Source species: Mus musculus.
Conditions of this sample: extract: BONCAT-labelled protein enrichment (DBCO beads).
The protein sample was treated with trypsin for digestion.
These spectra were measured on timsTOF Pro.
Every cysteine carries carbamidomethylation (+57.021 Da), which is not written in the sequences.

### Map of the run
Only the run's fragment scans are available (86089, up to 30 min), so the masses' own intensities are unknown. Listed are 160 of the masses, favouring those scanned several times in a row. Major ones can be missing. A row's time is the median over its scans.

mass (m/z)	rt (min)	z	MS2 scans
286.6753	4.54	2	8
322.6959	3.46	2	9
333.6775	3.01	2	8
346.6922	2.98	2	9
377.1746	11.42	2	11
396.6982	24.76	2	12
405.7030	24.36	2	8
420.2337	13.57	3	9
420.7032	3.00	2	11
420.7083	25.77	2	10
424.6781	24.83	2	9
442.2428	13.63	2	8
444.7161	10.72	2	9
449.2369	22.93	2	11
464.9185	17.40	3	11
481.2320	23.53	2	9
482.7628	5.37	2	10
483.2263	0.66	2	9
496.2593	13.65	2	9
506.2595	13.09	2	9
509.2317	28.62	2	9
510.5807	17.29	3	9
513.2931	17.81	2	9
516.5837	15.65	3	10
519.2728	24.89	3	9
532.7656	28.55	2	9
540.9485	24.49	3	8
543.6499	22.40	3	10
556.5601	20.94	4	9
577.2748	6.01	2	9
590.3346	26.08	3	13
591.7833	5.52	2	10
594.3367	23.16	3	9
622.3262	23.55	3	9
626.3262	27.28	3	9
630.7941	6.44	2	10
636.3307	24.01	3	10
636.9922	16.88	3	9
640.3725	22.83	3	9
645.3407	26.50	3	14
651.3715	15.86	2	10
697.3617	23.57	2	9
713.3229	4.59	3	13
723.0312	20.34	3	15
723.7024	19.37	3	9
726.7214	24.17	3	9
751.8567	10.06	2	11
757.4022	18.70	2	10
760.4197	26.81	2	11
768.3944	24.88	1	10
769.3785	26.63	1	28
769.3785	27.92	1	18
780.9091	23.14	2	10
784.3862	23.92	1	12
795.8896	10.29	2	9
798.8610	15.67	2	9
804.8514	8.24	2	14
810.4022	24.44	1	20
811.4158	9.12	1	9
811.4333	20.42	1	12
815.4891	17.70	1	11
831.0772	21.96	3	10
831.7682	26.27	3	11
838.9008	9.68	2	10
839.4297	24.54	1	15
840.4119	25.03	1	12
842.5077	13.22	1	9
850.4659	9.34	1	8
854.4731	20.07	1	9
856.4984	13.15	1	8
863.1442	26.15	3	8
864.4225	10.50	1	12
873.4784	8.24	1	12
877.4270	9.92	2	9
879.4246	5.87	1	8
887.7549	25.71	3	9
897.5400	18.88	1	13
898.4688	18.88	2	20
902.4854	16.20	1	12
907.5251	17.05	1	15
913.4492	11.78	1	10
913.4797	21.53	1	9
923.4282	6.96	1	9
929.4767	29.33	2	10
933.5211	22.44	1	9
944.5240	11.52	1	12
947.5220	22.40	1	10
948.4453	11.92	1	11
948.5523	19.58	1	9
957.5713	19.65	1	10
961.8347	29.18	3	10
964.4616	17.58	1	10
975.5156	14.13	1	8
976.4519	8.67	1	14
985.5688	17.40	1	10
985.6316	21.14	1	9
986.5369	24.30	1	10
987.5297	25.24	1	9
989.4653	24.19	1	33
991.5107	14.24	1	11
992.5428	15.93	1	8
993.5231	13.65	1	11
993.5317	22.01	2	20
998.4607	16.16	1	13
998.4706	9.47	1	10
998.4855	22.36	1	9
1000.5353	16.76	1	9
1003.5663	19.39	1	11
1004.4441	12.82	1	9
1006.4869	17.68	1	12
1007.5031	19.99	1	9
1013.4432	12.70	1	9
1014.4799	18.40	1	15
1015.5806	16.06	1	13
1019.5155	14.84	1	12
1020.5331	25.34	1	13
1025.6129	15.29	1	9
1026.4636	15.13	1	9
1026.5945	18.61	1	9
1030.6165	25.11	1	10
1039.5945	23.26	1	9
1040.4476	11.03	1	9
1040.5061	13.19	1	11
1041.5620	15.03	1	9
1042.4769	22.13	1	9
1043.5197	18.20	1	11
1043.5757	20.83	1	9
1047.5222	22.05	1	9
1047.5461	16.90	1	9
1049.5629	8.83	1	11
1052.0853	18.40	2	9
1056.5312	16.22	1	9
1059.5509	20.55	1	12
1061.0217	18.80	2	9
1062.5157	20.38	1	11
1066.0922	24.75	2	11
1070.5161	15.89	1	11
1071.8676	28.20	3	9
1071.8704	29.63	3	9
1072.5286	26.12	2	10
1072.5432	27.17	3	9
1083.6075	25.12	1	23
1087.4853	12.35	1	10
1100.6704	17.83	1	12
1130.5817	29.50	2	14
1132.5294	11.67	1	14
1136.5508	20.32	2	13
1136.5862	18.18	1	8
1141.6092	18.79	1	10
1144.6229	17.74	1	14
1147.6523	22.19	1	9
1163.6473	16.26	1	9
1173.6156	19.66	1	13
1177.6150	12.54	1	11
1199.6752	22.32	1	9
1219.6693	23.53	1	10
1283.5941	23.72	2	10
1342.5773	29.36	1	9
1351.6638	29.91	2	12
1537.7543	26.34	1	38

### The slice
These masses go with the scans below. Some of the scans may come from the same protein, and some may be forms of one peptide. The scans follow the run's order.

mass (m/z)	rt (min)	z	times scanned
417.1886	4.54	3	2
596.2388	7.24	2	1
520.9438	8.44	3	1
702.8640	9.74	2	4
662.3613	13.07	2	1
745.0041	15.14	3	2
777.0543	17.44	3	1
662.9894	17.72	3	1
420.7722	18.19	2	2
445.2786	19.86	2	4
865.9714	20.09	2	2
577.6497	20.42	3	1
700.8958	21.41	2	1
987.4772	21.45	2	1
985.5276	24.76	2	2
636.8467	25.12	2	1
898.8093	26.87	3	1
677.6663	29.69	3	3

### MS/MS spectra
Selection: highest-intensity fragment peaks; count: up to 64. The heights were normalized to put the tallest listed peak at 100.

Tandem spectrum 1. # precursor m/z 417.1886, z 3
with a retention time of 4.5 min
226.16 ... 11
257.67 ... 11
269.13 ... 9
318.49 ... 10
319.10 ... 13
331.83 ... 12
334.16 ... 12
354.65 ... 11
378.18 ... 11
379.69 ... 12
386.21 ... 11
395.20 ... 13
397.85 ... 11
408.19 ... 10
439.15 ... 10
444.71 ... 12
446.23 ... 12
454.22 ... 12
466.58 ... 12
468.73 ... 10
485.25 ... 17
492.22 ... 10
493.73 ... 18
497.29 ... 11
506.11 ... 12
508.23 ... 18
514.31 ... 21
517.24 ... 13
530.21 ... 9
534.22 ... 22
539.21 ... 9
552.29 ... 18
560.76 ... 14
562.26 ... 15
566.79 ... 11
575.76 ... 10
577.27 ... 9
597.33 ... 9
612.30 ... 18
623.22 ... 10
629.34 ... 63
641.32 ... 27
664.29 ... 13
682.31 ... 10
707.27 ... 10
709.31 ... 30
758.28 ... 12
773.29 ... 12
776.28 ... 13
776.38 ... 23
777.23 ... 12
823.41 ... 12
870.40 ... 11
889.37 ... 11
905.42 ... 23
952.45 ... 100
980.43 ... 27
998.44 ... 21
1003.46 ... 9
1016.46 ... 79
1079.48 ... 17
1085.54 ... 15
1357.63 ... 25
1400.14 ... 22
Candidates:
1) ESQEM[Oxidation]DNRPK (0.99)
Peak identities:
226.16 ... 11 y2-18
257.67 ... 11 ?
269.13 ... 9 ?
318.49 ... 10 ?
319.10 ... 13 ?
331.83 ... 12 ?
334.16 ... 12 ?
354.65 ... 11 ?
378.18 ... 11 ?
379.69 ... 12 y6-18^2+
386.21 ... 11 ?
395.20 ... 13 ?
397.85 ... 11 ?
408.19 ... 10 ?
439.15 ... 10 ?
444.71 ... 12 ?
446.23 ... 12 ?
454.22 ... 12 ?
466.58 ... 12 ?
468.73 ... 10 ?
485.25 ... 17 ?
492.22 ... 10 ?
493.73 ... 18 ?
497.29 ... 11 y4-17
506.11 ... 12 ?
508.23 ... 18 y8-18^2+
514.31 ... 21 y4
517.24 ... 13 y8^2+
530.21 ... 9 ?
534.22 ... 22 ?
539.21 ... 9 ?
552.29 ... 18 ?
560.76 ... 14 y9^2+
562.26 ... 15 ?
566.79 ... 11 ?
575.76 ... 10 ?
577.27 ... 9 ?
597.33 ... 9 ?
612.30 ... 18 ?
623.22 ... 10 ?
629.34 ... 63 y5
641.32 ... 27 ?
664.29 ... 13 ?
682.31 ... 10 ?
707.27 ... 10 ?
709.31 ... 30 ?
758.28 ... 12 ?
773.29 ... 12 ?
776.28 ... 13 ?
776.38 ... 23 y6
777.23 ... 12 ?
823.41 ... 12 ?
870.40 ... 11 ?
889.37 ... 11 ?
905.42 ... 23 y7
952.45 ... 100 ?
980.43 ... 27 ?
998.44 ... 21 ?
1003.46 ... 9 ?
1016.46 ... 79 y8-17
1079.48 ... 17 ?
1085.54 ... 15 ?
1357.63 ... 25 ?
1400.14 ... 22 ?

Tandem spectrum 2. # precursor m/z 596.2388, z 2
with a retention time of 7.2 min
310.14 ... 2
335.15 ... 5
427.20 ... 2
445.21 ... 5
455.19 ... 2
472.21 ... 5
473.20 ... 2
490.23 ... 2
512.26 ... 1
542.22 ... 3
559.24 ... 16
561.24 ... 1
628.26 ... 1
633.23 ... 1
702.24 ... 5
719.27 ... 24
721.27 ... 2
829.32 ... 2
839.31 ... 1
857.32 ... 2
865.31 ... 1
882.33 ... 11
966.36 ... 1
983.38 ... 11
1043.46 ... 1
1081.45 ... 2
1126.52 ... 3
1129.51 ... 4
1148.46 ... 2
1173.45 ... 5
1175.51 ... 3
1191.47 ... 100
Candidates:
1) [Gln->pyro-Glu]-QPTYCSHCR (0.99)
Peak identities:
310.14 ... 2 b3
335.15 ... 5 y2
427.20 ... 2 ?
445.21 ... 5 a4
455.19 ... 2 b4-18
472.21 ... 5 y3
473.20 ... 2 b4
490.23 ... 2 ?
512.26 ... 1 ?
542.22 ... 3 y4-17
559.24 ... 16 y4
561.24 ... 1 ?
628.26 ... 1 ?
633.23 ... 1 b5
702.24 ... 5 y5-17
719.27 ... 24 y5
721.27 ... 2 ?
829.32 ... 2 a7
839.31 ... 1 b7-18
857.32 ... 2 b7
865.31 ... 1 y6-17
882.33 ... 11 y6
966.36 ... 1 y7-17
983.38 ... 11 y7
1043.46 ... 1 ?
1081.45 ... 2 ?
1126.52 ... 3 ?
1129.51 ... 4 ?
1148.46 ... 2 ?
1173.45 ... 5 ?
1175.51 ... 3 ?
1191.47 ... 100 precursor

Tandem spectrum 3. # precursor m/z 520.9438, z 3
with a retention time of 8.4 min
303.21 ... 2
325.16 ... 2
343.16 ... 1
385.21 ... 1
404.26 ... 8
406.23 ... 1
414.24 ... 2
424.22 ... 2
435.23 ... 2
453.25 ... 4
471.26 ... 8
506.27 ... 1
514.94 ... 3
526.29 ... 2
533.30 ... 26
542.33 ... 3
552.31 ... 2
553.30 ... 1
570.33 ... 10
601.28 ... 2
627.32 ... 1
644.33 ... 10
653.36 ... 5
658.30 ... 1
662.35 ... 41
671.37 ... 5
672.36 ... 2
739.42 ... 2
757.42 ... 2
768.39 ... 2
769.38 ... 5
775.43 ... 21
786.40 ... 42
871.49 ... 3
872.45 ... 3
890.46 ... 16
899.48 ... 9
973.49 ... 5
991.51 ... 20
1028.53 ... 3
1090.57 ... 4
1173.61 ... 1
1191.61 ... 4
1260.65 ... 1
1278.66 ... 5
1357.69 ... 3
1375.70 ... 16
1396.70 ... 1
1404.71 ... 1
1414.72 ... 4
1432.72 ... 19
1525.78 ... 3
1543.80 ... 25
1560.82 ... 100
Candidates:
1) KGPSTVTDLEETKR (0.99)
Peak identities:
303.21 ... 2 y2
325.16 ... 2 ?
343.16 ... 1 internal GPST
385.21 ... 1 internal PSTV
404.26 ... 8 y3
406.23 ... 1 ?
414.24 ... 2 ?
424.22 ... 2 ?
435.23 ... 2 ?
453.25 ... 4 b5-18
471.26 ... 8 b5
506.27 ... 1 ?
514.94 ... 3 precursor-18^3+
526.29 ... 2 ?
533.30 ... 26 y4
542.33 ... 3 a6
552.31 ... 2 b6-18
553.30 ... 1 b6-17
570.33 ... 10 b6
601.28 ... 2 internal PSTVTD
627.32 ... 1 ?
644.33 ... 10 y5-18
653.36 ... 5 b7-18
658.30 ... 1 ?
662.35 ... 41 y5
671.37 ... 5 b7
672.36 ... 2 ?
739.42 ... 2 ?
757.42 ... 2 y6-18
768.39 ... 2 b8-18
769.38 ... 5 b8-17
775.43 ... 21 y6
786.40 ... 42 b8
871.49 ... 3 a9
872.45 ... 3 y7-18
890.46 ... 16 y7
899.48 ... 9 b9
973.49 ... 5 y8-18
991.51 ... 20 y8
1028.53 ... 3 b10
1090.57 ... 4 y9
1173.61 ... 1 y10-18
1191.61 ... 4 y10
1260.65 ... 1 y11-18
1278.66 ... 5 y11
1357.69 ... 3 y12-18
1375.70 ... 16 y12
1396.70 ... 1 ?
1404.71 ... 1 ?
1414.72 ... 4 y13-18
1432.72 ... 19 y13
1525.78 ... 3 ?
1543.80 ... 25 ?
1560.82 ... 100 precursor

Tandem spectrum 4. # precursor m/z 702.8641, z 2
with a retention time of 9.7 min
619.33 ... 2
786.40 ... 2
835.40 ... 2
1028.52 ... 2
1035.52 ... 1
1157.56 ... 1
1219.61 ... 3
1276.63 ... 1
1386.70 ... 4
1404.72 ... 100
Compared with scan 3, the neutral mass is about 156.10 Da lighter. The peaks in common include scan 3's b8 and b10. Moved by the same mass: that scan's y6 to 619.33 (y5 here), y8 to 835.40 (y7 here), y10 to 1035.52 (y9 here), y12 to 1219.61 (y11 here), y13 to 1276.63 (y12 here).
Candidates:
1) KGPSTVTDLEETK (0.90)
Peak identities:
619.33 ... 2 y5
786.40 ... 2 b8
835.40 ... 2 y7
1028.52 ... 2 b10
1035.52 ... 1 y9
1157.56 ... 1 b11
1219.61 ... 3 y11
1276.63 ... 1 y12
1386.70 ... 4 ?
1404.72 ... 100 precursor

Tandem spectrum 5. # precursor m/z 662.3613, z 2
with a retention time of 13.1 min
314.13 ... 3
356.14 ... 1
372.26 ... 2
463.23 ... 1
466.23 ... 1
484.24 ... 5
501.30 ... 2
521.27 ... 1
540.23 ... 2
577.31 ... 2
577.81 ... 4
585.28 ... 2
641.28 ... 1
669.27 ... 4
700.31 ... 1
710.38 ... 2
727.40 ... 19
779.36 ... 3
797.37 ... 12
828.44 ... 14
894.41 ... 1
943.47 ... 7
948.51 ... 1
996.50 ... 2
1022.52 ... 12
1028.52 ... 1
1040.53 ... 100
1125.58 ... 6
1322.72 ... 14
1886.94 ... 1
Candidates:
1) GLIPDTPEEKPK (0.99)
Peak identities:
314.13 ... 3 internal PDT
356.14 ... 1 internal PEE
372.26 ... 2 y3
463.23 ... 1 ?
466.23 ... 1 ?
484.24 ... 5 ?
501.30 ... 2 y4
521.27 ... 1 ?
540.23 ... 2 internal PDTPE
577.31 ... 2 y10^2+
577.81 ... 4 ?
585.28 ... 2 ?
641.28 ... 1 ?
669.27 ... 4 internal PDTPEE
700.31 ... 1 ?
710.38 ... 2 ?
727.40 ... 19 y6
779.36 ... 3 ?
797.37 ... 12 ?
828.44 ... 14 y7
894.41 ... 1 ?
943.47 ... 7 y8
948.51 ... 1 ?
996.50 ... 2 ?
1022.52 ... 12 y9-18
1028.52 ... 1 ?
1040.53 ... 100 y9
1125.58 ... 6 ?
1322.72 ... 14 ?
1886.94 ... 1 ?

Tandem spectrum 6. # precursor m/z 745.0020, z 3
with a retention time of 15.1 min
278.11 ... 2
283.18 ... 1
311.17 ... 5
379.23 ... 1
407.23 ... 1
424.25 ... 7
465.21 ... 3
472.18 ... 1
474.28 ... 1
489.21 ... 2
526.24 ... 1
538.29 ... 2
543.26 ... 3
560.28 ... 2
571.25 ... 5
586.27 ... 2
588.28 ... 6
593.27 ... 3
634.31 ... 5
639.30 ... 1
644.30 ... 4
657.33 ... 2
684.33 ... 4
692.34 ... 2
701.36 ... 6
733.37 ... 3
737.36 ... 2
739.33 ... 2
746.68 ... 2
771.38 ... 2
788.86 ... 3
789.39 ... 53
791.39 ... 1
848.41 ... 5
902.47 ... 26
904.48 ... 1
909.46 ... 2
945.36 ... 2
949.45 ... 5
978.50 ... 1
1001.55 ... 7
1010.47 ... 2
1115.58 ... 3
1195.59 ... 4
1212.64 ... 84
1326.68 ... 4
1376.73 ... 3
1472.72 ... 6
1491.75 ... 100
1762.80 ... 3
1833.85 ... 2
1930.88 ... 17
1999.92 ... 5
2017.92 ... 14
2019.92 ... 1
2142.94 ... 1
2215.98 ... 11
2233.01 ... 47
Candidates:
1) TNSPAWHDEFVTDVCNGRK (0.90)
Peak identities:
278.11 ... 2 ?
283.18 ... 1 ?
311.17 ... 5 ?
379.23 ... 1 ?
407.23 ... 1 ?
424.25 ... 7 ?
465.21 ... 3 ?
472.18 ... 1 ?
474.28 ... 1 y4
489.21 ... 2 ?
526.24 ... 1 ?
538.29 ... 2 ?
543.26 ... 3 ?
560.28 ... 2 ?
571.25 ... 5 ?
586.27 ... 2 ?
588.28 ... 6 ?
593.27 ... 3 ?
634.31 ... 5 y5
639.30 ... 1 ?
644.30 ... 4 y16^3+
657.33 ... 2 ?
684.33 ... 4 ?
692.34 ... 2 ?
701.36 ... 6 ?
733.37 ... 3 y6
737.36 ... 2 ?
739.33 ... 2 precursor-17^3+
746.68 ... 2 ?
771.38 ... 2 ?
788.86 ... 3 y13^2+
789.39 ... 53 ?
791.39 ... 1 ?
848.41 ... 5 y7
902.47 ... 26 ?
904.48 ... 1 ?
909.46 ... 2 ?
945.36 ... 2 ?
949.45 ... 5 y8
978.50 ... 1 ?
1001.55 ... 7 ?
1010.47 ... 2 ?
1115.58 ... 3 ?
1195.59 ... 4 y10
1212.64 ... 84 ?
1326.68 ... 4 ?
1376.73 ... 3 ?
1472.72 ... 6 ?
1491.75 ... 100 ?
1762.80 ... 3 y14
1833.85 ... 2 y15
1930.88 ... 17 y16
1999.92 ... 5 y17-18
2017.92 ... 14 y17
2019.92 ... 1 ?
2142.94 ... 1 ?
2215.98 ... 11 ?
2233.01 ... 47 precursor
Probably co-isolated: YNPNVLPVQCTGK, 2+, precursor 745.38. Ions: 278.11 is b2; 465.21 is y4; 489.21 is b4; 588.28 is b5; 593.27 is y5; 692.34 is y6; 701.36 is b6; 789.39 is y7; 902.47 is y8; 1001.55 is y9; 1115.58 is y10; 1212.64 is y11; 1326.68 is y12

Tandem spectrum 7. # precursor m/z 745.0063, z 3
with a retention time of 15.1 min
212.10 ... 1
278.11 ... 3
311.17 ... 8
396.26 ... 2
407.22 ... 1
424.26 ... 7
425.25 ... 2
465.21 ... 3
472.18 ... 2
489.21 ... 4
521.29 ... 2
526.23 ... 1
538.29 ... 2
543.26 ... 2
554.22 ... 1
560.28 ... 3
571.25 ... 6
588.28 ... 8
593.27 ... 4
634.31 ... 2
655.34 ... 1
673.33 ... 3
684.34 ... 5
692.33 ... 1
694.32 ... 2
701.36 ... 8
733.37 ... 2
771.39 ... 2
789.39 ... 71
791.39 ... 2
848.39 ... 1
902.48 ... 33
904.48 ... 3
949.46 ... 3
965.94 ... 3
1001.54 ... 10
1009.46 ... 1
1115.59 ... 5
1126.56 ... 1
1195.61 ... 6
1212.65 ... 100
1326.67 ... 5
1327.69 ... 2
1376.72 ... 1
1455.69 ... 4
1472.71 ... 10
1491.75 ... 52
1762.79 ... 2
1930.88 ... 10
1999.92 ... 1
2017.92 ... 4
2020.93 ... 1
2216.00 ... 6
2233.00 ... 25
Same precursor as scan 6 and at about the same time. The peaks in common include that scan's y5, y6, y7, y8, y14, y16 and y17.
Candidates:
1) TNSPAWHDEFVTDVCNGRK (0.90)
Peak identities:
212.10 ... 1 ?
278.11 ... 3 ?
311.17 ... 8 ?
396.26 ... 2 ?
407.22 ... 1 ?
424.26 ... 7 ?
425.25 ... 2 ?
465.21 ... 3 ?
472.18 ... 2 ?
489.21 ... 4 ?
521.29 ... 2 ?
526.23 ... 1 ?
538.29 ... 2 ?
543.26 ... 2 ?
554.22 ... 1 ?
560.28 ... 3 ?
571.25 ... 6 ?
588.28 ... 8 ?
593.27 ... 4 ?
634.31 ... 2 y5
655.34 ... 1 ?
673.33 ... 3 ?
684.34 ... 5 ?
692.33 ... 1 ?
694.32 ... 2 ?
701.36 ... 8 ?
733.37 ... 2 y6
771.39 ... 2 ?
789.39 ... 71 ?
791.39 ... 2 ?
848.39 ... 1 y7
902.48 ... 33 ?
904.48 ... 3 ?
949.46 ... 3 y8
965.94 ... 3 y16^2+
1001.54 ... 10 ?
1009.46 ... 1 y17^2+
1115.59 ... 5 ?
1126.56 ... 1 ?
1195.61 ... 6 ?
1212.65 ... 100 ?
1326.67 ... 5 ?
1327.69 ... 2 ?
1376.72 ... 1 ?
1455.69 ... 4 ?
1472.71 ... 10 ?
1491.75 ... 52 ?
1762.79 ... 2 y14
1930.88 ... 10 y16
1999.92 ... 1 y17-18
2017.92 ... 4 y17
2020.93 ... 1 ?
2216.00 ... 6 ?
2233.00 ... 25 precursor
Probably co-isolated: YNPNVLPVQCTGK, 2+, precursor 745.38. Ions: 278.11 is b2; 465.21 is y4; 489.21 is b4; 588.28 is b5; 593.27 is y5; 692.33 is y6; 701.36 is b6; 789.39 is y7; 902.48 is y8; 1001.54 is y9; 1115.59 is y10

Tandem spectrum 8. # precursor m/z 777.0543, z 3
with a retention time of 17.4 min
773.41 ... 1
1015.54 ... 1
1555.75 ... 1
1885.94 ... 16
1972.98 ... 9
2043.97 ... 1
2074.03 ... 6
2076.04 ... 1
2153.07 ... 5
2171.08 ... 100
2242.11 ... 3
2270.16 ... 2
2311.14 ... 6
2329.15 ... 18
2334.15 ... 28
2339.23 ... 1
Candidates:
1) SAPTSPCDQELKELENNIRK (0.90)
Peak identities:
773.41 ... 1 ?
1015.54 ... 1 ?
1555.75 ... 1 ?
1885.94 ... 16 y15
1972.98 ... 9 y16
2043.97 ... 1 ?
2074.03 ... 6 y17
2076.04 ... 1 ?
2153.07 ... 5 y18-18
2171.08 ... 100 y18
2242.11 ... 3 y19
2270.16 ... 2 ?
2311.14 ... 6 ?
2329.15 ... 18 precursor
2334.15 ... 28 ?
2339.23 ... 1 ?

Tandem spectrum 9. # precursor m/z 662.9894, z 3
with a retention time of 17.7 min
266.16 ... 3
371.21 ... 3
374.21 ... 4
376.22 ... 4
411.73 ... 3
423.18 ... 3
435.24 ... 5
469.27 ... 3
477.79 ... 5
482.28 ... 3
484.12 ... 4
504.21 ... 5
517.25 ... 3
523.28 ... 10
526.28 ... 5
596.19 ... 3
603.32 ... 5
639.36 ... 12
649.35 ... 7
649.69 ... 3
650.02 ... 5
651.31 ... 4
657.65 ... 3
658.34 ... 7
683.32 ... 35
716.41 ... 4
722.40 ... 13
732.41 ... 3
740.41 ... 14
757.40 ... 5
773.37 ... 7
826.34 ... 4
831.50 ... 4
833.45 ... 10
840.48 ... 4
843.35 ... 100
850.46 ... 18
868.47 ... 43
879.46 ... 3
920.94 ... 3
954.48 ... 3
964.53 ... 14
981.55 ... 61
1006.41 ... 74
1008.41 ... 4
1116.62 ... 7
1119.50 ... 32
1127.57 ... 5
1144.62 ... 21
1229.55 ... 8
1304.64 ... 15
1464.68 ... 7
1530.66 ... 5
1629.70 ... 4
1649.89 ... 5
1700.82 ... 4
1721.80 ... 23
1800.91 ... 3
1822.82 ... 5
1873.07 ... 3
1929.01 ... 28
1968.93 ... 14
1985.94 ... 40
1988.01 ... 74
Candidates:
1) KHPYLTQLYCCFQTK (0.99)
Peak identities:
266.16 ... 3 b2
371.21 ... 3 ?
374.21 ... 4 internal PYL
376.22 ... 4 y3
411.73 ... 3 ?
423.18 ... 3 ?
435.24 ... 5 ?
469.27 ... 3 ?
477.79 ... 5 ?
482.28 ... 3 b8-18^2+
484.12 ... 4 ?
504.21 ... 5 ?
517.25 ... 3 ?
523.28 ... 10 y4
526.28 ... 5 b4
596.19 ... 3 internal CCFQ
603.32 ... 5 internal PYLTQ
639.36 ... 12 b5
649.35 ... 7 ?
649.69 ... 3 ?
650.02 ... 5 ?
651.31 ... 4 ?
657.65 ... 3 ?
658.34 ... 7 ?
683.32 ... 35 y5
716.41 ... 4 ?
722.40 ... 13 b6-18
732.41 ... 3 ?
740.41 ... 14 b6
757.40 ... 5 ?
773.37 ... 7 ?
826.34 ... 4 ?
831.50 ... 4 ?
833.45 ... 10 ?
840.48 ... 4 a7
843.35 ... 100 y6
850.46 ... 18 b7-18
868.47 ... 43 b7
879.46 ... 3 ?
920.94 ... 3 ?
954.48 ... 3 ?
964.53 ... 14 b8-17
981.55 ... 61 b8
1006.41 ... 74 y7
1008.41 ... 4 ?
1116.62 ... 7 a9
1119.50 ... 32 y8
1127.57 ... 5 ?
1144.62 ... 21 b9
1229.55 ... 8 y9-18
1304.64 ... 15 b10
1464.68 ... 7 b11
1530.66 ... 5 ?
1629.70 ... 4 ?
1649.89 ... 5 ?
1700.82 ... 4 ?
1721.80 ... 23 y13
1800.91 ... 3 ?
1822.82 ... 5 b14-18
1873.07 ... 3 ?
1929.01 ... 28 ?
1968.93 ... 14 ?
1985.94 ... 40 ?
1988.01 ... 74 ?

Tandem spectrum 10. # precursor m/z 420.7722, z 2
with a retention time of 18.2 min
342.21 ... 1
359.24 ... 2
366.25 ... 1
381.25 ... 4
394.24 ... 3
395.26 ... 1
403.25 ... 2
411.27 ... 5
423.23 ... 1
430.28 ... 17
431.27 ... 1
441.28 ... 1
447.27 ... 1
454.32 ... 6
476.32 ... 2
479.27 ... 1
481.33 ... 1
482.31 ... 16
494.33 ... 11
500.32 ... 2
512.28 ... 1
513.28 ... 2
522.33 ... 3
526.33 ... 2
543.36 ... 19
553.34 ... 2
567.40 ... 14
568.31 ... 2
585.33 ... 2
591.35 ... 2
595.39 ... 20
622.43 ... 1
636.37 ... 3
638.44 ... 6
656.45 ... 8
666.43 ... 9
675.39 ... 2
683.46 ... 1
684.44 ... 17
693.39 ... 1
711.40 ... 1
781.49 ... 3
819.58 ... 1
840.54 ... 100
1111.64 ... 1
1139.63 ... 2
Candidates:
1) [Formyl]-RILALAR (0.85)
Peak identities:
342.21 ... 1 ?
359.24 ... 2 y3
366.25 ... 1 ?
381.25 ... 4 ?
394.24 ... 3 b3-17
395.26 ... 1 ?
403.25 ... 2 ?
411.27 ... 5 ?
423.23 ... 1 ?
430.28 ... 17 y4
431.27 ... 1 ?
441.28 ... 1 ?
447.27 ... 1 ?
454.32 ... 6 ?
476.32 ... 2 ?
479.27 ... 1 ?
481.33 ... 1 ?
482.31 ... 16 b4
494.33 ... 11 ?
500.32 ... 2 ?
512.28 ... 1 ?
513.28 ... 2 ?
522.33 ... 3 ?
526.33 ... 2 y5-17
543.36 ... 19 y5
553.34 ... 2 ?
567.40 ... 14 a5
568.31 ... 2 ?
585.33 ... 2 ?
591.35 ... 2 ?
595.39 ... 20 b5
622.43 ... 1 ?
636.37 ... 3 ?
638.44 ... 6 a6
656.45 ... 8 y6
666.43 ... 9 b6
675.39 ... 2 ?
683.46 ... 1 ?
684.44 ... 17 ?
693.39 ... 1 ?
711.40 ... 1 ?
781.49 ... 3 ?
819.58 ... 1 ?
840.54 ... 100 precursor
1111.64 ... 1 ?
1139.63 ... 2 ?

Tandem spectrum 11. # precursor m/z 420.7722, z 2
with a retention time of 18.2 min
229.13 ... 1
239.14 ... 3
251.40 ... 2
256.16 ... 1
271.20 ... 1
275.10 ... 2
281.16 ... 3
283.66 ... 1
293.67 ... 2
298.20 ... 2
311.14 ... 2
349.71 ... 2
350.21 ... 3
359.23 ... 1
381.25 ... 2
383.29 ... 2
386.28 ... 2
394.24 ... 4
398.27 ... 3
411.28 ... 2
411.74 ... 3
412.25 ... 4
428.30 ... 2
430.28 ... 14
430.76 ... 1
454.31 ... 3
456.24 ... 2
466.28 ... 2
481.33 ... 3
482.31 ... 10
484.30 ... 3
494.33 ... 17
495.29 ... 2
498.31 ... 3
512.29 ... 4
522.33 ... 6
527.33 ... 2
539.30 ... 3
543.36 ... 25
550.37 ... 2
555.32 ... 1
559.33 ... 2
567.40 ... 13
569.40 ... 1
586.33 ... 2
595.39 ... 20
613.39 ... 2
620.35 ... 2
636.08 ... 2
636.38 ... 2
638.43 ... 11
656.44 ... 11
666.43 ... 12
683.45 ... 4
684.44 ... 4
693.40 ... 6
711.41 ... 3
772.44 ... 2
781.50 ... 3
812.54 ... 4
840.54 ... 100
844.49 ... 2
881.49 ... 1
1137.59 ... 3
Same precursor as scan 10 and at about the same time. Recurring here: that scan's b4, b5, b6, y3, y4, y5 and y6.
Candidates:
1) [Formyl]-RILALAR (0.85)
Peak identities:
229.13 ... 1 y2-17
239.14 ... 3 ?
251.40 ... 2 ?
256.16 ... 1 internal ALA
271.20 ... 1 ?
275.10 ... 2 ?
281.16 ... 3 b2-17
283.66 ... 1 ?
293.67 ... 2 ?
298.20 ... 2 b5^2+
311.14 ... 2 ?
349.71 ... 2 ?
350.21 ... 3 ?
359.23 ... 1 y3
381.25 ... 2 ?
383.29 ... 2 ?
386.28 ... 2 ?
394.24 ... 4 b3-17
398.27 ... 3 ?
411.28 ... 2 b3
411.74 ... 3 ?
412.25 ... 4 ?
428.30 ... 2 ?
430.28 ... 14 y4
430.76 ... 1 ?
454.31 ... 3 a4
456.24 ... 2 ?
466.28 ... 2 ?
481.33 ... 3 ?
482.31 ... 10 b4
484.30 ... 3 ?
494.33 ... 17 ?
495.29 ... 2 ?
498.31 ... 3 ?
512.29 ... 4 ?
522.33 ... 6 ?
527.33 ... 2 ?
539.30 ... 3 ?
543.36 ... 25 y5
550.37 ... 2 ?
555.32 ... 1 ?
559.33 ... 2 ?
567.40 ... 13 a5
569.40 ... 1 ?
586.33 ... 2 ?
595.39 ... 20 b5
613.39 ... 2 ?
620.35 ... 2 ?
636.08 ... 2 ?
636.38 ... 2 ?
638.43 ... 11 a6
656.44 ... 11 y6
666.43 ... 12 b6
683.45 ... 4 ?
684.44 ... 4 ?
693.40 ... 6 ?
711.41 ... 3 ?
772.44 ... 2 ?
781.50 ... 3 ?
812.54 ... 4 ?
840.54 ... 100 precursor
844.49 ... 2 ?
881.49 ... 1 ?
1137.59 ... 3 ?

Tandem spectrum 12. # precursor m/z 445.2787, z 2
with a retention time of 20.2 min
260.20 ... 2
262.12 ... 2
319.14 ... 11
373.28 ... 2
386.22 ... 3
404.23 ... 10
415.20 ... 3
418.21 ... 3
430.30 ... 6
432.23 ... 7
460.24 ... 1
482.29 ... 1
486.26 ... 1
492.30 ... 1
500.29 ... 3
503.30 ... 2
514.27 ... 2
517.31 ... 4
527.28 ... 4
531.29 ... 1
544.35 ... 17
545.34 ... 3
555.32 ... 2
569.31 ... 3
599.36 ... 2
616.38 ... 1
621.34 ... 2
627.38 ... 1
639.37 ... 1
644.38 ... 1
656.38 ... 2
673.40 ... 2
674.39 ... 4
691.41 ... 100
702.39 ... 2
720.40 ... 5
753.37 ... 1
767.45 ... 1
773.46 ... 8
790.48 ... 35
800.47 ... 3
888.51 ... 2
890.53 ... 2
Candidates:
1) VVFNGLLK (0.99)
Peak identities:
260.20 ... 2 y2
262.12 ... 2 ?
319.14 ... 11 internal FNG
373.28 ... 2 y3
386.22 ... 3 ?
404.23 ... 10 ?
415.20 ... 3 ?
418.21 ... 3 internal VFNG
430.30 ... 6 y4
432.23 ... 7 internal FNGL
460.24 ... 1 ?
482.29 ... 1 ?
486.26 ... 1 ?
492.30 ... 1 ?
500.29 ... 3 ?
503.30 ... 2 ?
514.27 ... 2 ?
517.31 ... 4 ?
527.28 ... 4 ?
531.29 ... 1 ?
544.35 ... 17 y5
545.34 ... 3 ?
555.32 ... 2 ?
569.31 ... 3 ?
599.36 ... 2 ?
616.38 ... 1 ?
621.34 ... 2 ?
627.38 ... 1 ?
639.37 ... 1 ?
644.38 ... 1 ?
656.38 ... 2 ?
673.40 ... 2 ?
674.39 ... 4 y6-17
691.41 ... 100 y6
702.39 ... 2 ?
720.40 ... 5 ?
753.37 ... 1 ?
767.45 ... 1 ?
773.46 ... 8 y7-17
790.48 ... 35 y7
800.47 ... 3 ?
888.51 ... 2 ?
890.53 ... 2 ?

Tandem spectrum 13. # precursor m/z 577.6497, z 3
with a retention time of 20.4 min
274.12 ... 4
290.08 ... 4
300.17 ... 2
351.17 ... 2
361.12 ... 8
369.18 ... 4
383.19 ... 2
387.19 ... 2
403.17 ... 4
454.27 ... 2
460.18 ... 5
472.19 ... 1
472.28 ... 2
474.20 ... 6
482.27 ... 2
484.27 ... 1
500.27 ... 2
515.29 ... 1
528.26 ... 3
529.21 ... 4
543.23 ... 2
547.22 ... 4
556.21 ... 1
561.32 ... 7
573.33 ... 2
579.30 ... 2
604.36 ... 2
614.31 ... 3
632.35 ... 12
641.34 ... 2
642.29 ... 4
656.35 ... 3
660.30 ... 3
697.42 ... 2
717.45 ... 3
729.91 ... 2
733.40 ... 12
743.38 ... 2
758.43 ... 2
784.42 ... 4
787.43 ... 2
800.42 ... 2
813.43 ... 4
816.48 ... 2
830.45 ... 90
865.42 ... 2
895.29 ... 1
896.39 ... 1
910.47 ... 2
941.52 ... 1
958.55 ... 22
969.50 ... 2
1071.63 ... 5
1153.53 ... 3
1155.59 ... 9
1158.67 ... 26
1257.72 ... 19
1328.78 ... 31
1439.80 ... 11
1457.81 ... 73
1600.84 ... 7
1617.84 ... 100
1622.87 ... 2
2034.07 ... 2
Candidates:
1) ICEAVSLKPTAWSLR (0.99)
Peak identities:
274.12 ... 4 b2
290.08 ... 4 internal CE
300.17 ... 2 ?
351.17 ... 2 ?
361.12 ... 8 internal CEA
369.18 ... 4 ?
383.19 ... 2 ?
387.19 ... 2 internal EAVS
403.17 ... 4 b3
454.27 ... 2 ?
460.18 ... 5 internal CEAV
472.19 ... 1 ?
472.28 ... 2 ?
474.20 ... 6 b4
482.27 ... 2 ?
484.27 ... 1 ?
500.27 ... 2 ?
515.29 ... 1 ?
528.26 ... 3 ?
529.21 ... 4 ?
543.23 ... 2 ?
547.22 ... 4 ?
556.21 ... 1 ?
561.32 ... 7 y4
573.33 ... 2 ?
579.30 ... 2 ?
604.36 ... 2 ?
614.31 ... 3 ?
632.35 ... 12 y5
641.34 ... 2 ?
642.29 ... 4 b6-18
656.35 ... 3 ?
660.30 ... 3 b6
697.42 ... 2 ?
717.45 ... 3 ?
729.91 ... 2 ?
733.40 ... 12 y6
743.38 ... 2 ?
758.43 ... 2 ?
784.42 ... 4 ?
787.43 ... 2 ?
800.42 ... 2 y14-18^2+
813.43 ... 4 y7-17
816.48 ... 2 ?
830.45 ... 90 y7
865.42 ... 2 ?
895.29 ... 1 ?
896.39 ... 1 ?
910.47 ... 2 ?
941.52 ... 1 y8-17
958.55 ... 22 y8
969.50 ... 2 ?
1071.63 ... 5 y9
1153.53 ... 3 ?
1155.59 ... 9 ?
1158.67 ... 26 y10
1257.72 ... 19 ?
1328.78 ... 31 y12
1439.80 ... 11 y13-18
1457.81 ... 73 y13
1600.84 ... 7 ?
1617.84 ... 100 y14
1622.87 ... 2 ?
2034.07 ... 2 ?

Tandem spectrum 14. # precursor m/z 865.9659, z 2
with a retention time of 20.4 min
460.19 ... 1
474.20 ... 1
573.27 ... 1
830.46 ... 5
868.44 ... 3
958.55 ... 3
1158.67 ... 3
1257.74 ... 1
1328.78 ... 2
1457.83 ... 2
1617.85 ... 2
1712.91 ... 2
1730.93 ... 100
Same neutral mass as scan 13, in a different charge state and at about the same time. Recurring here: that scan's b4, y7, y8, y10, y12, y13 and y14.
Candidates:
1) ICEAVSLKPTAWSLR (0.99)
Peak identities:
460.19 ... 1 ?
474.20 ... 1 b4
573.27 ... 1 b5
830.46 ... 5 y7
868.44 ... 3 ?
958.55 ... 3 y8
1158.67 ... 3 y10
1257.74 ... 1 y11
1328.78 ... 2 y12
1457.83 ... 2 y13
1617.85 ... 2 y14
1712.91 ... 2 ?
1730.93 ... 100 precursor

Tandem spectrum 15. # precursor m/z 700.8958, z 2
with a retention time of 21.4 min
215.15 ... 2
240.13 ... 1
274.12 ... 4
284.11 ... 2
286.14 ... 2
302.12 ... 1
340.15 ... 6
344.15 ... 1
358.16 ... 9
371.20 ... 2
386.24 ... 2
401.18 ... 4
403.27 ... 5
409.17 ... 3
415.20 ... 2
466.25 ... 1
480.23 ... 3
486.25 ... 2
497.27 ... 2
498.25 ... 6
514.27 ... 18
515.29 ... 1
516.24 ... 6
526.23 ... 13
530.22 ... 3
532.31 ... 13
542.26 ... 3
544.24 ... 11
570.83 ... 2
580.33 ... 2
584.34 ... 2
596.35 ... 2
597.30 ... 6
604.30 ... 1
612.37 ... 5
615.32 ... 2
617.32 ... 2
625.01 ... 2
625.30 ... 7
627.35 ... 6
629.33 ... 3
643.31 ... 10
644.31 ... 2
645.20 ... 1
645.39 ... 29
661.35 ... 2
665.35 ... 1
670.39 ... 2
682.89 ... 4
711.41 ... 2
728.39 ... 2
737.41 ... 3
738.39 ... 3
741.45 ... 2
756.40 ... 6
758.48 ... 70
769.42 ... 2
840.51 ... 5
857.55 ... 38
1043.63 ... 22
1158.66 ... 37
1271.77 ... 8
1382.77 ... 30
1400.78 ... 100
Candidates:
1) EIDWVLLEQKK (0.99)
Peak identities:
215.15 ... 2 ?
240.13 ... 1 ?
274.12 ... 4 internal DW-28
284.11 ... 2 ?
286.14 ... 2 ?
302.12 ... 1 internal DW
340.15 ... 6 b3-18
344.15 ... 1 ?
358.16 ... 9 b3
371.20 ... 2 internal LEQ
386.24 ... 2 y3-17
401.18 ... 4 internal DWV
403.27 ... 5 y3
409.17 ... 3 ?
415.20 ... 2 internal IDW
466.25 ... 1 ?
480.23 ... 3 ?
486.25 ... 2 ?
497.27 ... 2 ?
498.25 ... 6 ?
514.27 ... 18 internal IDWV
515.29 ... 1 y4-17
516.24 ... 6 a4
526.23 ... 13 b4-18
530.22 ... 3 ?
532.31 ... 13 y4
542.26 ... 3 ?
544.24 ... 11 b4
570.83 ... 2 y9-18^2+
580.33 ... 2 ?
584.34 ... 2 ?
596.35 ... 2 ?
597.30 ... 6 ?
604.30 ... 1 ?
612.37 ... 5 ?
615.32 ... 2 a5
617.32 ... 2 ?
625.01 ... 2 ?
625.30 ... 7 b5-18
627.35 ... 6 ?
629.33 ... 3 ?
643.31 ... 10 b5
644.31 ... 2 ?
645.20 ... 1 ?
645.39 ... 29 y5
661.35 ... 2 ?
665.35 ... 1 ?
670.39 ... 2 ?
682.89 ... 4 ?
711.41 ... 2 ?
728.39 ... 2 ?
737.41 ... 3 ?
738.39 ... 3 b6-18
741.45 ... 2 y6-17
756.40 ... 6 b6
758.48 ... 70 y6
769.42 ... 2 ?
840.51 ... 5 y7-17
857.55 ... 38 y7
1043.63 ... 22 y8
1158.66 ... 37 y9
1271.77 ... 8 ?
1382.77 ... 30 ?
1400.78 ... 100 precursor

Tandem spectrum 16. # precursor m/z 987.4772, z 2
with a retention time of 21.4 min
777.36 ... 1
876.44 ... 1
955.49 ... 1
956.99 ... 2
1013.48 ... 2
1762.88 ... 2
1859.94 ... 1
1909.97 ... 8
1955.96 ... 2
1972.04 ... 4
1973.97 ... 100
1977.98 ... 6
Candidates:
1) NPTFM[Oxidation]GLALHCIANVGSR (0.90)
Peak identities:
777.36 ... 1 b7
876.44 ... 1 y8
955.49 ... 1 precursor-64^2+
956.99 ... 2 ?
1013.48 ... 2 y9
1762.88 ... 2 y16
1859.94 ... 1 y17
1909.97 ... 8 ?
1955.96 ... 2 ?
1972.04 ... 4 ?
1973.97 ... 100 precursor
1977.98 ... 6 ?

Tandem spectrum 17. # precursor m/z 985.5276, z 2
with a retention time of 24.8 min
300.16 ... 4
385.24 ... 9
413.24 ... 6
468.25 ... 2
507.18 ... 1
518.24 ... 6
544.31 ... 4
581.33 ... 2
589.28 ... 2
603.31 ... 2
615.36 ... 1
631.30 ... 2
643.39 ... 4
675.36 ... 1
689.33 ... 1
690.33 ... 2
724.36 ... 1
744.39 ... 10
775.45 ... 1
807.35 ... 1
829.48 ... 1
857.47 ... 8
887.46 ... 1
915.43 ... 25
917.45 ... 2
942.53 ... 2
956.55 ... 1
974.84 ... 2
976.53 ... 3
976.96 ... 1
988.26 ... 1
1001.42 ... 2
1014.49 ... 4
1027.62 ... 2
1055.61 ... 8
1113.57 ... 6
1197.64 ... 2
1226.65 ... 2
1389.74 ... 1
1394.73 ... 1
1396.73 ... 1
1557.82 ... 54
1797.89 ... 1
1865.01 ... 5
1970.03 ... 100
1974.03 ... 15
Candidates:
1) LEGIPAYIVVPQTAPNCK (0.99)
Peak identities:
300.16 ... 4 b3
385.24 ... 9 a4
413.24 ... 6 b4
468.25 ... 2 ?
507.18 ... 1 ?
518.24 ... 6 y4
544.31 ... 4 internal PAYIV
581.33 ... 2 b6
589.28 ... 2 y5
603.31 ... 2 ?
615.36 ... 1 ?
631.30 ... 2 ?
643.39 ... 4 internal PAYIVV
675.36 ... 1 ?
689.33 ... 1 ?
690.33 ... 2 y6
724.36 ... 1 ?
744.39 ... 10 b7
775.45 ... 1 ?
807.35 ... 1 ?
829.48 ... 1 ?
857.47 ... 8 b8
887.46 ... 1 ?
915.43 ... 25 y8
917.45 ... 2 ?
942.53 ... 2 ?
956.55 ... 1 b9
974.84 ... 2 ?
976.53 ... 3 precursor-18^2+
976.96 ... 1 ?
988.26 ... 1 ?
1001.42 ... 2 ?
1014.49 ... 4 y9
1027.62 ... 2 a10
1055.61 ... 8 b10
1113.57 ... 6 y10
1197.64 ... 2 ?
1226.65 ... 2 y11
1389.74 ... 1 y12
1394.73 ... 1 ?
1396.73 ... 1 ?
1557.82 ... 54 y14
1797.89 ... 1 ?
1865.01 ... 5 ?
1970.03 ... 100 ?
1974.03 ... 15 ?

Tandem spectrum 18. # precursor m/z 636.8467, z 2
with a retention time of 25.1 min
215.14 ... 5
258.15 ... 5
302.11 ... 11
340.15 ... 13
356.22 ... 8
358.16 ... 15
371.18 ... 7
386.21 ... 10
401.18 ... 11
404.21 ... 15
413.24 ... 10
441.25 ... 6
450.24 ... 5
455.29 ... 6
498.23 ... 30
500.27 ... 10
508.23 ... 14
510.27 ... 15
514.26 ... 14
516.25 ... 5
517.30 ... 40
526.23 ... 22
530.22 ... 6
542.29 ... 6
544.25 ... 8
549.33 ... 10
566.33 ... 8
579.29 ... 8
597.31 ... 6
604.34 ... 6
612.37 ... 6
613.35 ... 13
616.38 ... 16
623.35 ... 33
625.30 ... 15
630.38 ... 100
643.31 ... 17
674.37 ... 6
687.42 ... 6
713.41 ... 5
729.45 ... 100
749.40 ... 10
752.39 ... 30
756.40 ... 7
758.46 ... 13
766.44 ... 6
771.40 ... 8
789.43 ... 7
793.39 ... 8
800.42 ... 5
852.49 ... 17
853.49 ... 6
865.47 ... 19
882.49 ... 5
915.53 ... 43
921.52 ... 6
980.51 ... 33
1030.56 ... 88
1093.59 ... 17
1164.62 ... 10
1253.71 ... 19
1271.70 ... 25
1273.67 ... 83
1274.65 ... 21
Against scan 15, the neutral mass is about 128.10 Da lighter. The peaks in common include that scan's b3, b4, b5 and b6. Moved by the same mass: that scan's y4 to 404.21 (y3 here), y5 to 517.30 (y4 here), y6 to 630.38 (y5 here), y7 to 729.45 (y6 here), y8 to 915.53 (y7 here).
Candidates:
1) EIDWVLLEQK (0.99)
Peak identities:
215.14 ... 5 a2
258.15 ... 5 y2-17
302.11 ... 11 internal DW
340.15 ... 13 b3-18
356.22 ... 8 internal LLE
358.16 ... 15 b3
371.18 ... 7 ?
386.21 ... 10 y3-18
401.18 ... 11 internal DWV
404.21 ... 15 y3
413.24 ... 10 ?
441.25 ... 6 ?
450.24 ... 5 ?
455.29 ... 6 internal VLLE
498.23 ... 30 ?
500.27 ... 10 y4-17
508.23 ... 14 ?
510.27 ... 15 ?
514.26 ... 14 ?
516.25 ... 5 a4
517.30 ... 40 y4
526.23 ... 22 b4-18
530.22 ... 6 ?
542.29 ... 6 ?
544.25 ... 8 b4
549.33 ... 10 ?
566.33 ... 8 ?
579.29 ... 8 ?
597.31 ... 6 ?
604.34 ... 6 ?
612.37 ... 6 ?
613.35 ... 13 y5-17
616.38 ... 16 ?
623.35 ... 33 ?
625.30 ... 15 b5-18
630.38 ... 100 y5
643.31 ... 17 b5
674.37 ... 6 ?
687.42 ... 6 ?
713.41 ... 5 ?
729.45 ... 100 y6
749.40 ... 10 ?
752.39 ... 30 ?
756.40 ... 7 b6
758.46 ... 13 ?
766.44 ... 6 ?
771.40 ... 8 ?
789.43 ... 7 ?
793.39 ... 8 ?
800.42 ... 5 ?
852.49 ... 17 ?
853.49 ... 6 ?
865.47 ... 19 ?
882.49 ... 5 ?
915.53 ... 43 y7
921.52 ... 6 ?
980.51 ... 33 b8-18
1030.56 ... 88 y8
1093.59 ... 17 ?
1164.62 ... 10 ?
1253.71 ... 19 ?
1271.70 ... 25 ?
1273.67 ... 83 ?
1274.65 ... 21 ?

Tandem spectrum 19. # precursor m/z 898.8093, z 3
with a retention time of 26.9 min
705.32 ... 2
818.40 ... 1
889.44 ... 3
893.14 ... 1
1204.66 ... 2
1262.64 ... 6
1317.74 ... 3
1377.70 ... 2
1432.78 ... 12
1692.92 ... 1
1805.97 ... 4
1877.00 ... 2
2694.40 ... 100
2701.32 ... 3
Candidates:
1) HAVGPRPQTFLLDPYIALNVDDSR (0.90)
Peak identities:
705.32 ... 2 y6
818.40 ... 1 y7
889.44 ... 3 y8
893.14 ... 1 precursor-17^3+
1204.66 ... 2 b11
1262.64 ... 6 y11
1317.74 ... 3 b12
1377.70 ... 2 ?
1432.78 ... 12 b13
1692.92 ... 1 ?
1805.97 ... 4 b16
1877.00 ... 2 b17
2694.40 ... 100 precursor
2701.32 ... 3 ?

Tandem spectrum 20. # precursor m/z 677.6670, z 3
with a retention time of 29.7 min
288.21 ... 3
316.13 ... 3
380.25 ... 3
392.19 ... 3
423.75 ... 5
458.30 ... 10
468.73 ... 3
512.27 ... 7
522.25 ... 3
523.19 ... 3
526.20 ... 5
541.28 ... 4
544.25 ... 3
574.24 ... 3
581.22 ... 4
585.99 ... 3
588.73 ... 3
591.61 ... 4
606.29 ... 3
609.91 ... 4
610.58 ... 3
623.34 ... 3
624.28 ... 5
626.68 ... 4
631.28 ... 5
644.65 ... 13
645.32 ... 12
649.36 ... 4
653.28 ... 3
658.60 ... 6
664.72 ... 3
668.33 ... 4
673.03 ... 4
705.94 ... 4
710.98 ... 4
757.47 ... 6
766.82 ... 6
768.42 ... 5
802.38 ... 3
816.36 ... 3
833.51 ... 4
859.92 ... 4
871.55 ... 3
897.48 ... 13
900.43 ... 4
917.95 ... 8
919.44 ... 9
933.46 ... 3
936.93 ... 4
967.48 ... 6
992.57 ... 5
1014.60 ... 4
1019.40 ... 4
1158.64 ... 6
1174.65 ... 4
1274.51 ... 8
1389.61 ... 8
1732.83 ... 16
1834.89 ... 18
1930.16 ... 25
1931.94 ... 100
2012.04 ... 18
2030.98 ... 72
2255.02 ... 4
Candidates:
1) VPTFCDHCGSLLWGLLR (0.90)
Peak identities:
288.21 ... 3 ?
316.13 ... 3 ?
380.25 ... 3 ?
392.19 ... 3 ?
423.75 ... 5 ?
458.30 ... 10 y4
468.73 ... 3 ?
512.27 ... 7 ?
522.25 ... 3 ?
523.19 ... 3 ?
526.20 ... 5 ?
541.28 ... 4 ?
544.25 ... 3 ?
574.24 ... 3 ?
581.22 ... 4 b10^2+
585.99 ... 3 ?
588.73 ... 3 ?
591.61 ... 4 ?
606.29 ... 3 ?
609.91 ... 4 ?
610.58 ... 3 ?
623.34 ... 3 ?
624.28 ... 5 ?
626.68 ... 4 ?
631.28 ... 5 ?
644.65 ... 13 y16^3+
645.32 ... 12 ?
649.36 ... 4 ?
653.28 ... 3 ?
658.60 ... 6 ?
664.72 ... 3 ?
668.33 ... 4 ?
673.03 ... 4 ?
705.94 ... 4 ?
710.98 ... 4 ?
757.47 ... 6 y6
766.82 ... 6 ?
768.42 ... 5 ?
802.38 ... 3 ?
816.36 ... 3 ?
833.51 ... 4 ?
859.92 ... 4 ?
871.55 ... 3 ?
897.48 ... 13 ?
900.43 ... 4 ?
917.95 ... 8 y15^2+
919.44 ... 9 ?
933.46 ... 3 ?
936.93 ... 4 ?
967.48 ... 6 ?
992.57 ... 5 ?
1014.60 ... 4 y9
1019.40 ... 4 ?
1158.64 ... 6 ?
1174.65 ... 4 y10
1274.51 ... 8 b11
1389.61 ... 8 ?
1732.83 ... 16 ?
1834.89 ... 18 y15
1930.16 ... 25 ?
1931.94 ... 100 y16
2012.04 ... 18 ?
2030.98 ... 72 precursor
2255.02 ... 4 ?

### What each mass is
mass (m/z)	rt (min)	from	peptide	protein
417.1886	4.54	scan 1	ESQEM[Oxidation]DNRPK	Necap1
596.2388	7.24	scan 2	[Gln->pyro-Glu]-QPTYCSHCR	Prkce (or a close relative)
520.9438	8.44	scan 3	KGPSTVTDLEETKR	Ap2a2
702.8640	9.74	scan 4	KGPSTVTDLEETK	Ap2a2
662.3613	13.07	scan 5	GLIPDTPEEKPK	Srr
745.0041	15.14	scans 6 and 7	TNSPAWHDEFVTDVCNGRK	Prkce
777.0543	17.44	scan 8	SAPTSPCDQELKELENNIRK	Prkce
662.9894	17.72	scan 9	KHPYLTQLYCCFQTK	Prkce
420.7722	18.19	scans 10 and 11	[Formyl]-RILALAR	Prkce (or a close relative)
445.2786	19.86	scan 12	VVFNGLLK	Prkce
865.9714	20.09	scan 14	ICEAVSLKPTAWSLR	Prkce
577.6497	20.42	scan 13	ICEAVSLKPTAWSLR	Prkce
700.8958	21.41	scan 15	EIDWVLLEQKK	Prkce
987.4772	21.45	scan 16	NPTFM[Oxidation]GLALHCIANVGSR	Ap2a2
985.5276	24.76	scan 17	LEGIPAYIVVPQTAPNCK	Srr
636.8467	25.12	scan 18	EIDWVLLEQK	Prkce
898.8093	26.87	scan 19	HAVGPRPQTFLLDPYIALNVDDSR	Prkce
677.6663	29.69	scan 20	VPTFCDHCGSLLWGLLR	Prkce

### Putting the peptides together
- Scans 2, 6, 7, 8, 9, 10, 11, 12, 13, 14, 15, 18, 19 and 20: 11 peptides of Protein kinase C epsilon type (Prkce, P16054). These scans cover residues 2-9, 12-50, 60-78, 179-187, 252-268, 346-365, 458-479 and 670-680 of its 737 residues. 2 of the peptides could also come from a close relative.
- Scans 3, 4 and 16: 3 peptides of AP-2 complex subunit alpha-2 (Ap2a2, P17427). These scans cover residues 124-141 and 619-632 of its 938 residues.
- Scans 5 and 17: 2 peptides of Serine racemase (Srr, Q9QZX7). These scans cover residues 66-77 and 97-114 of its 339 residues.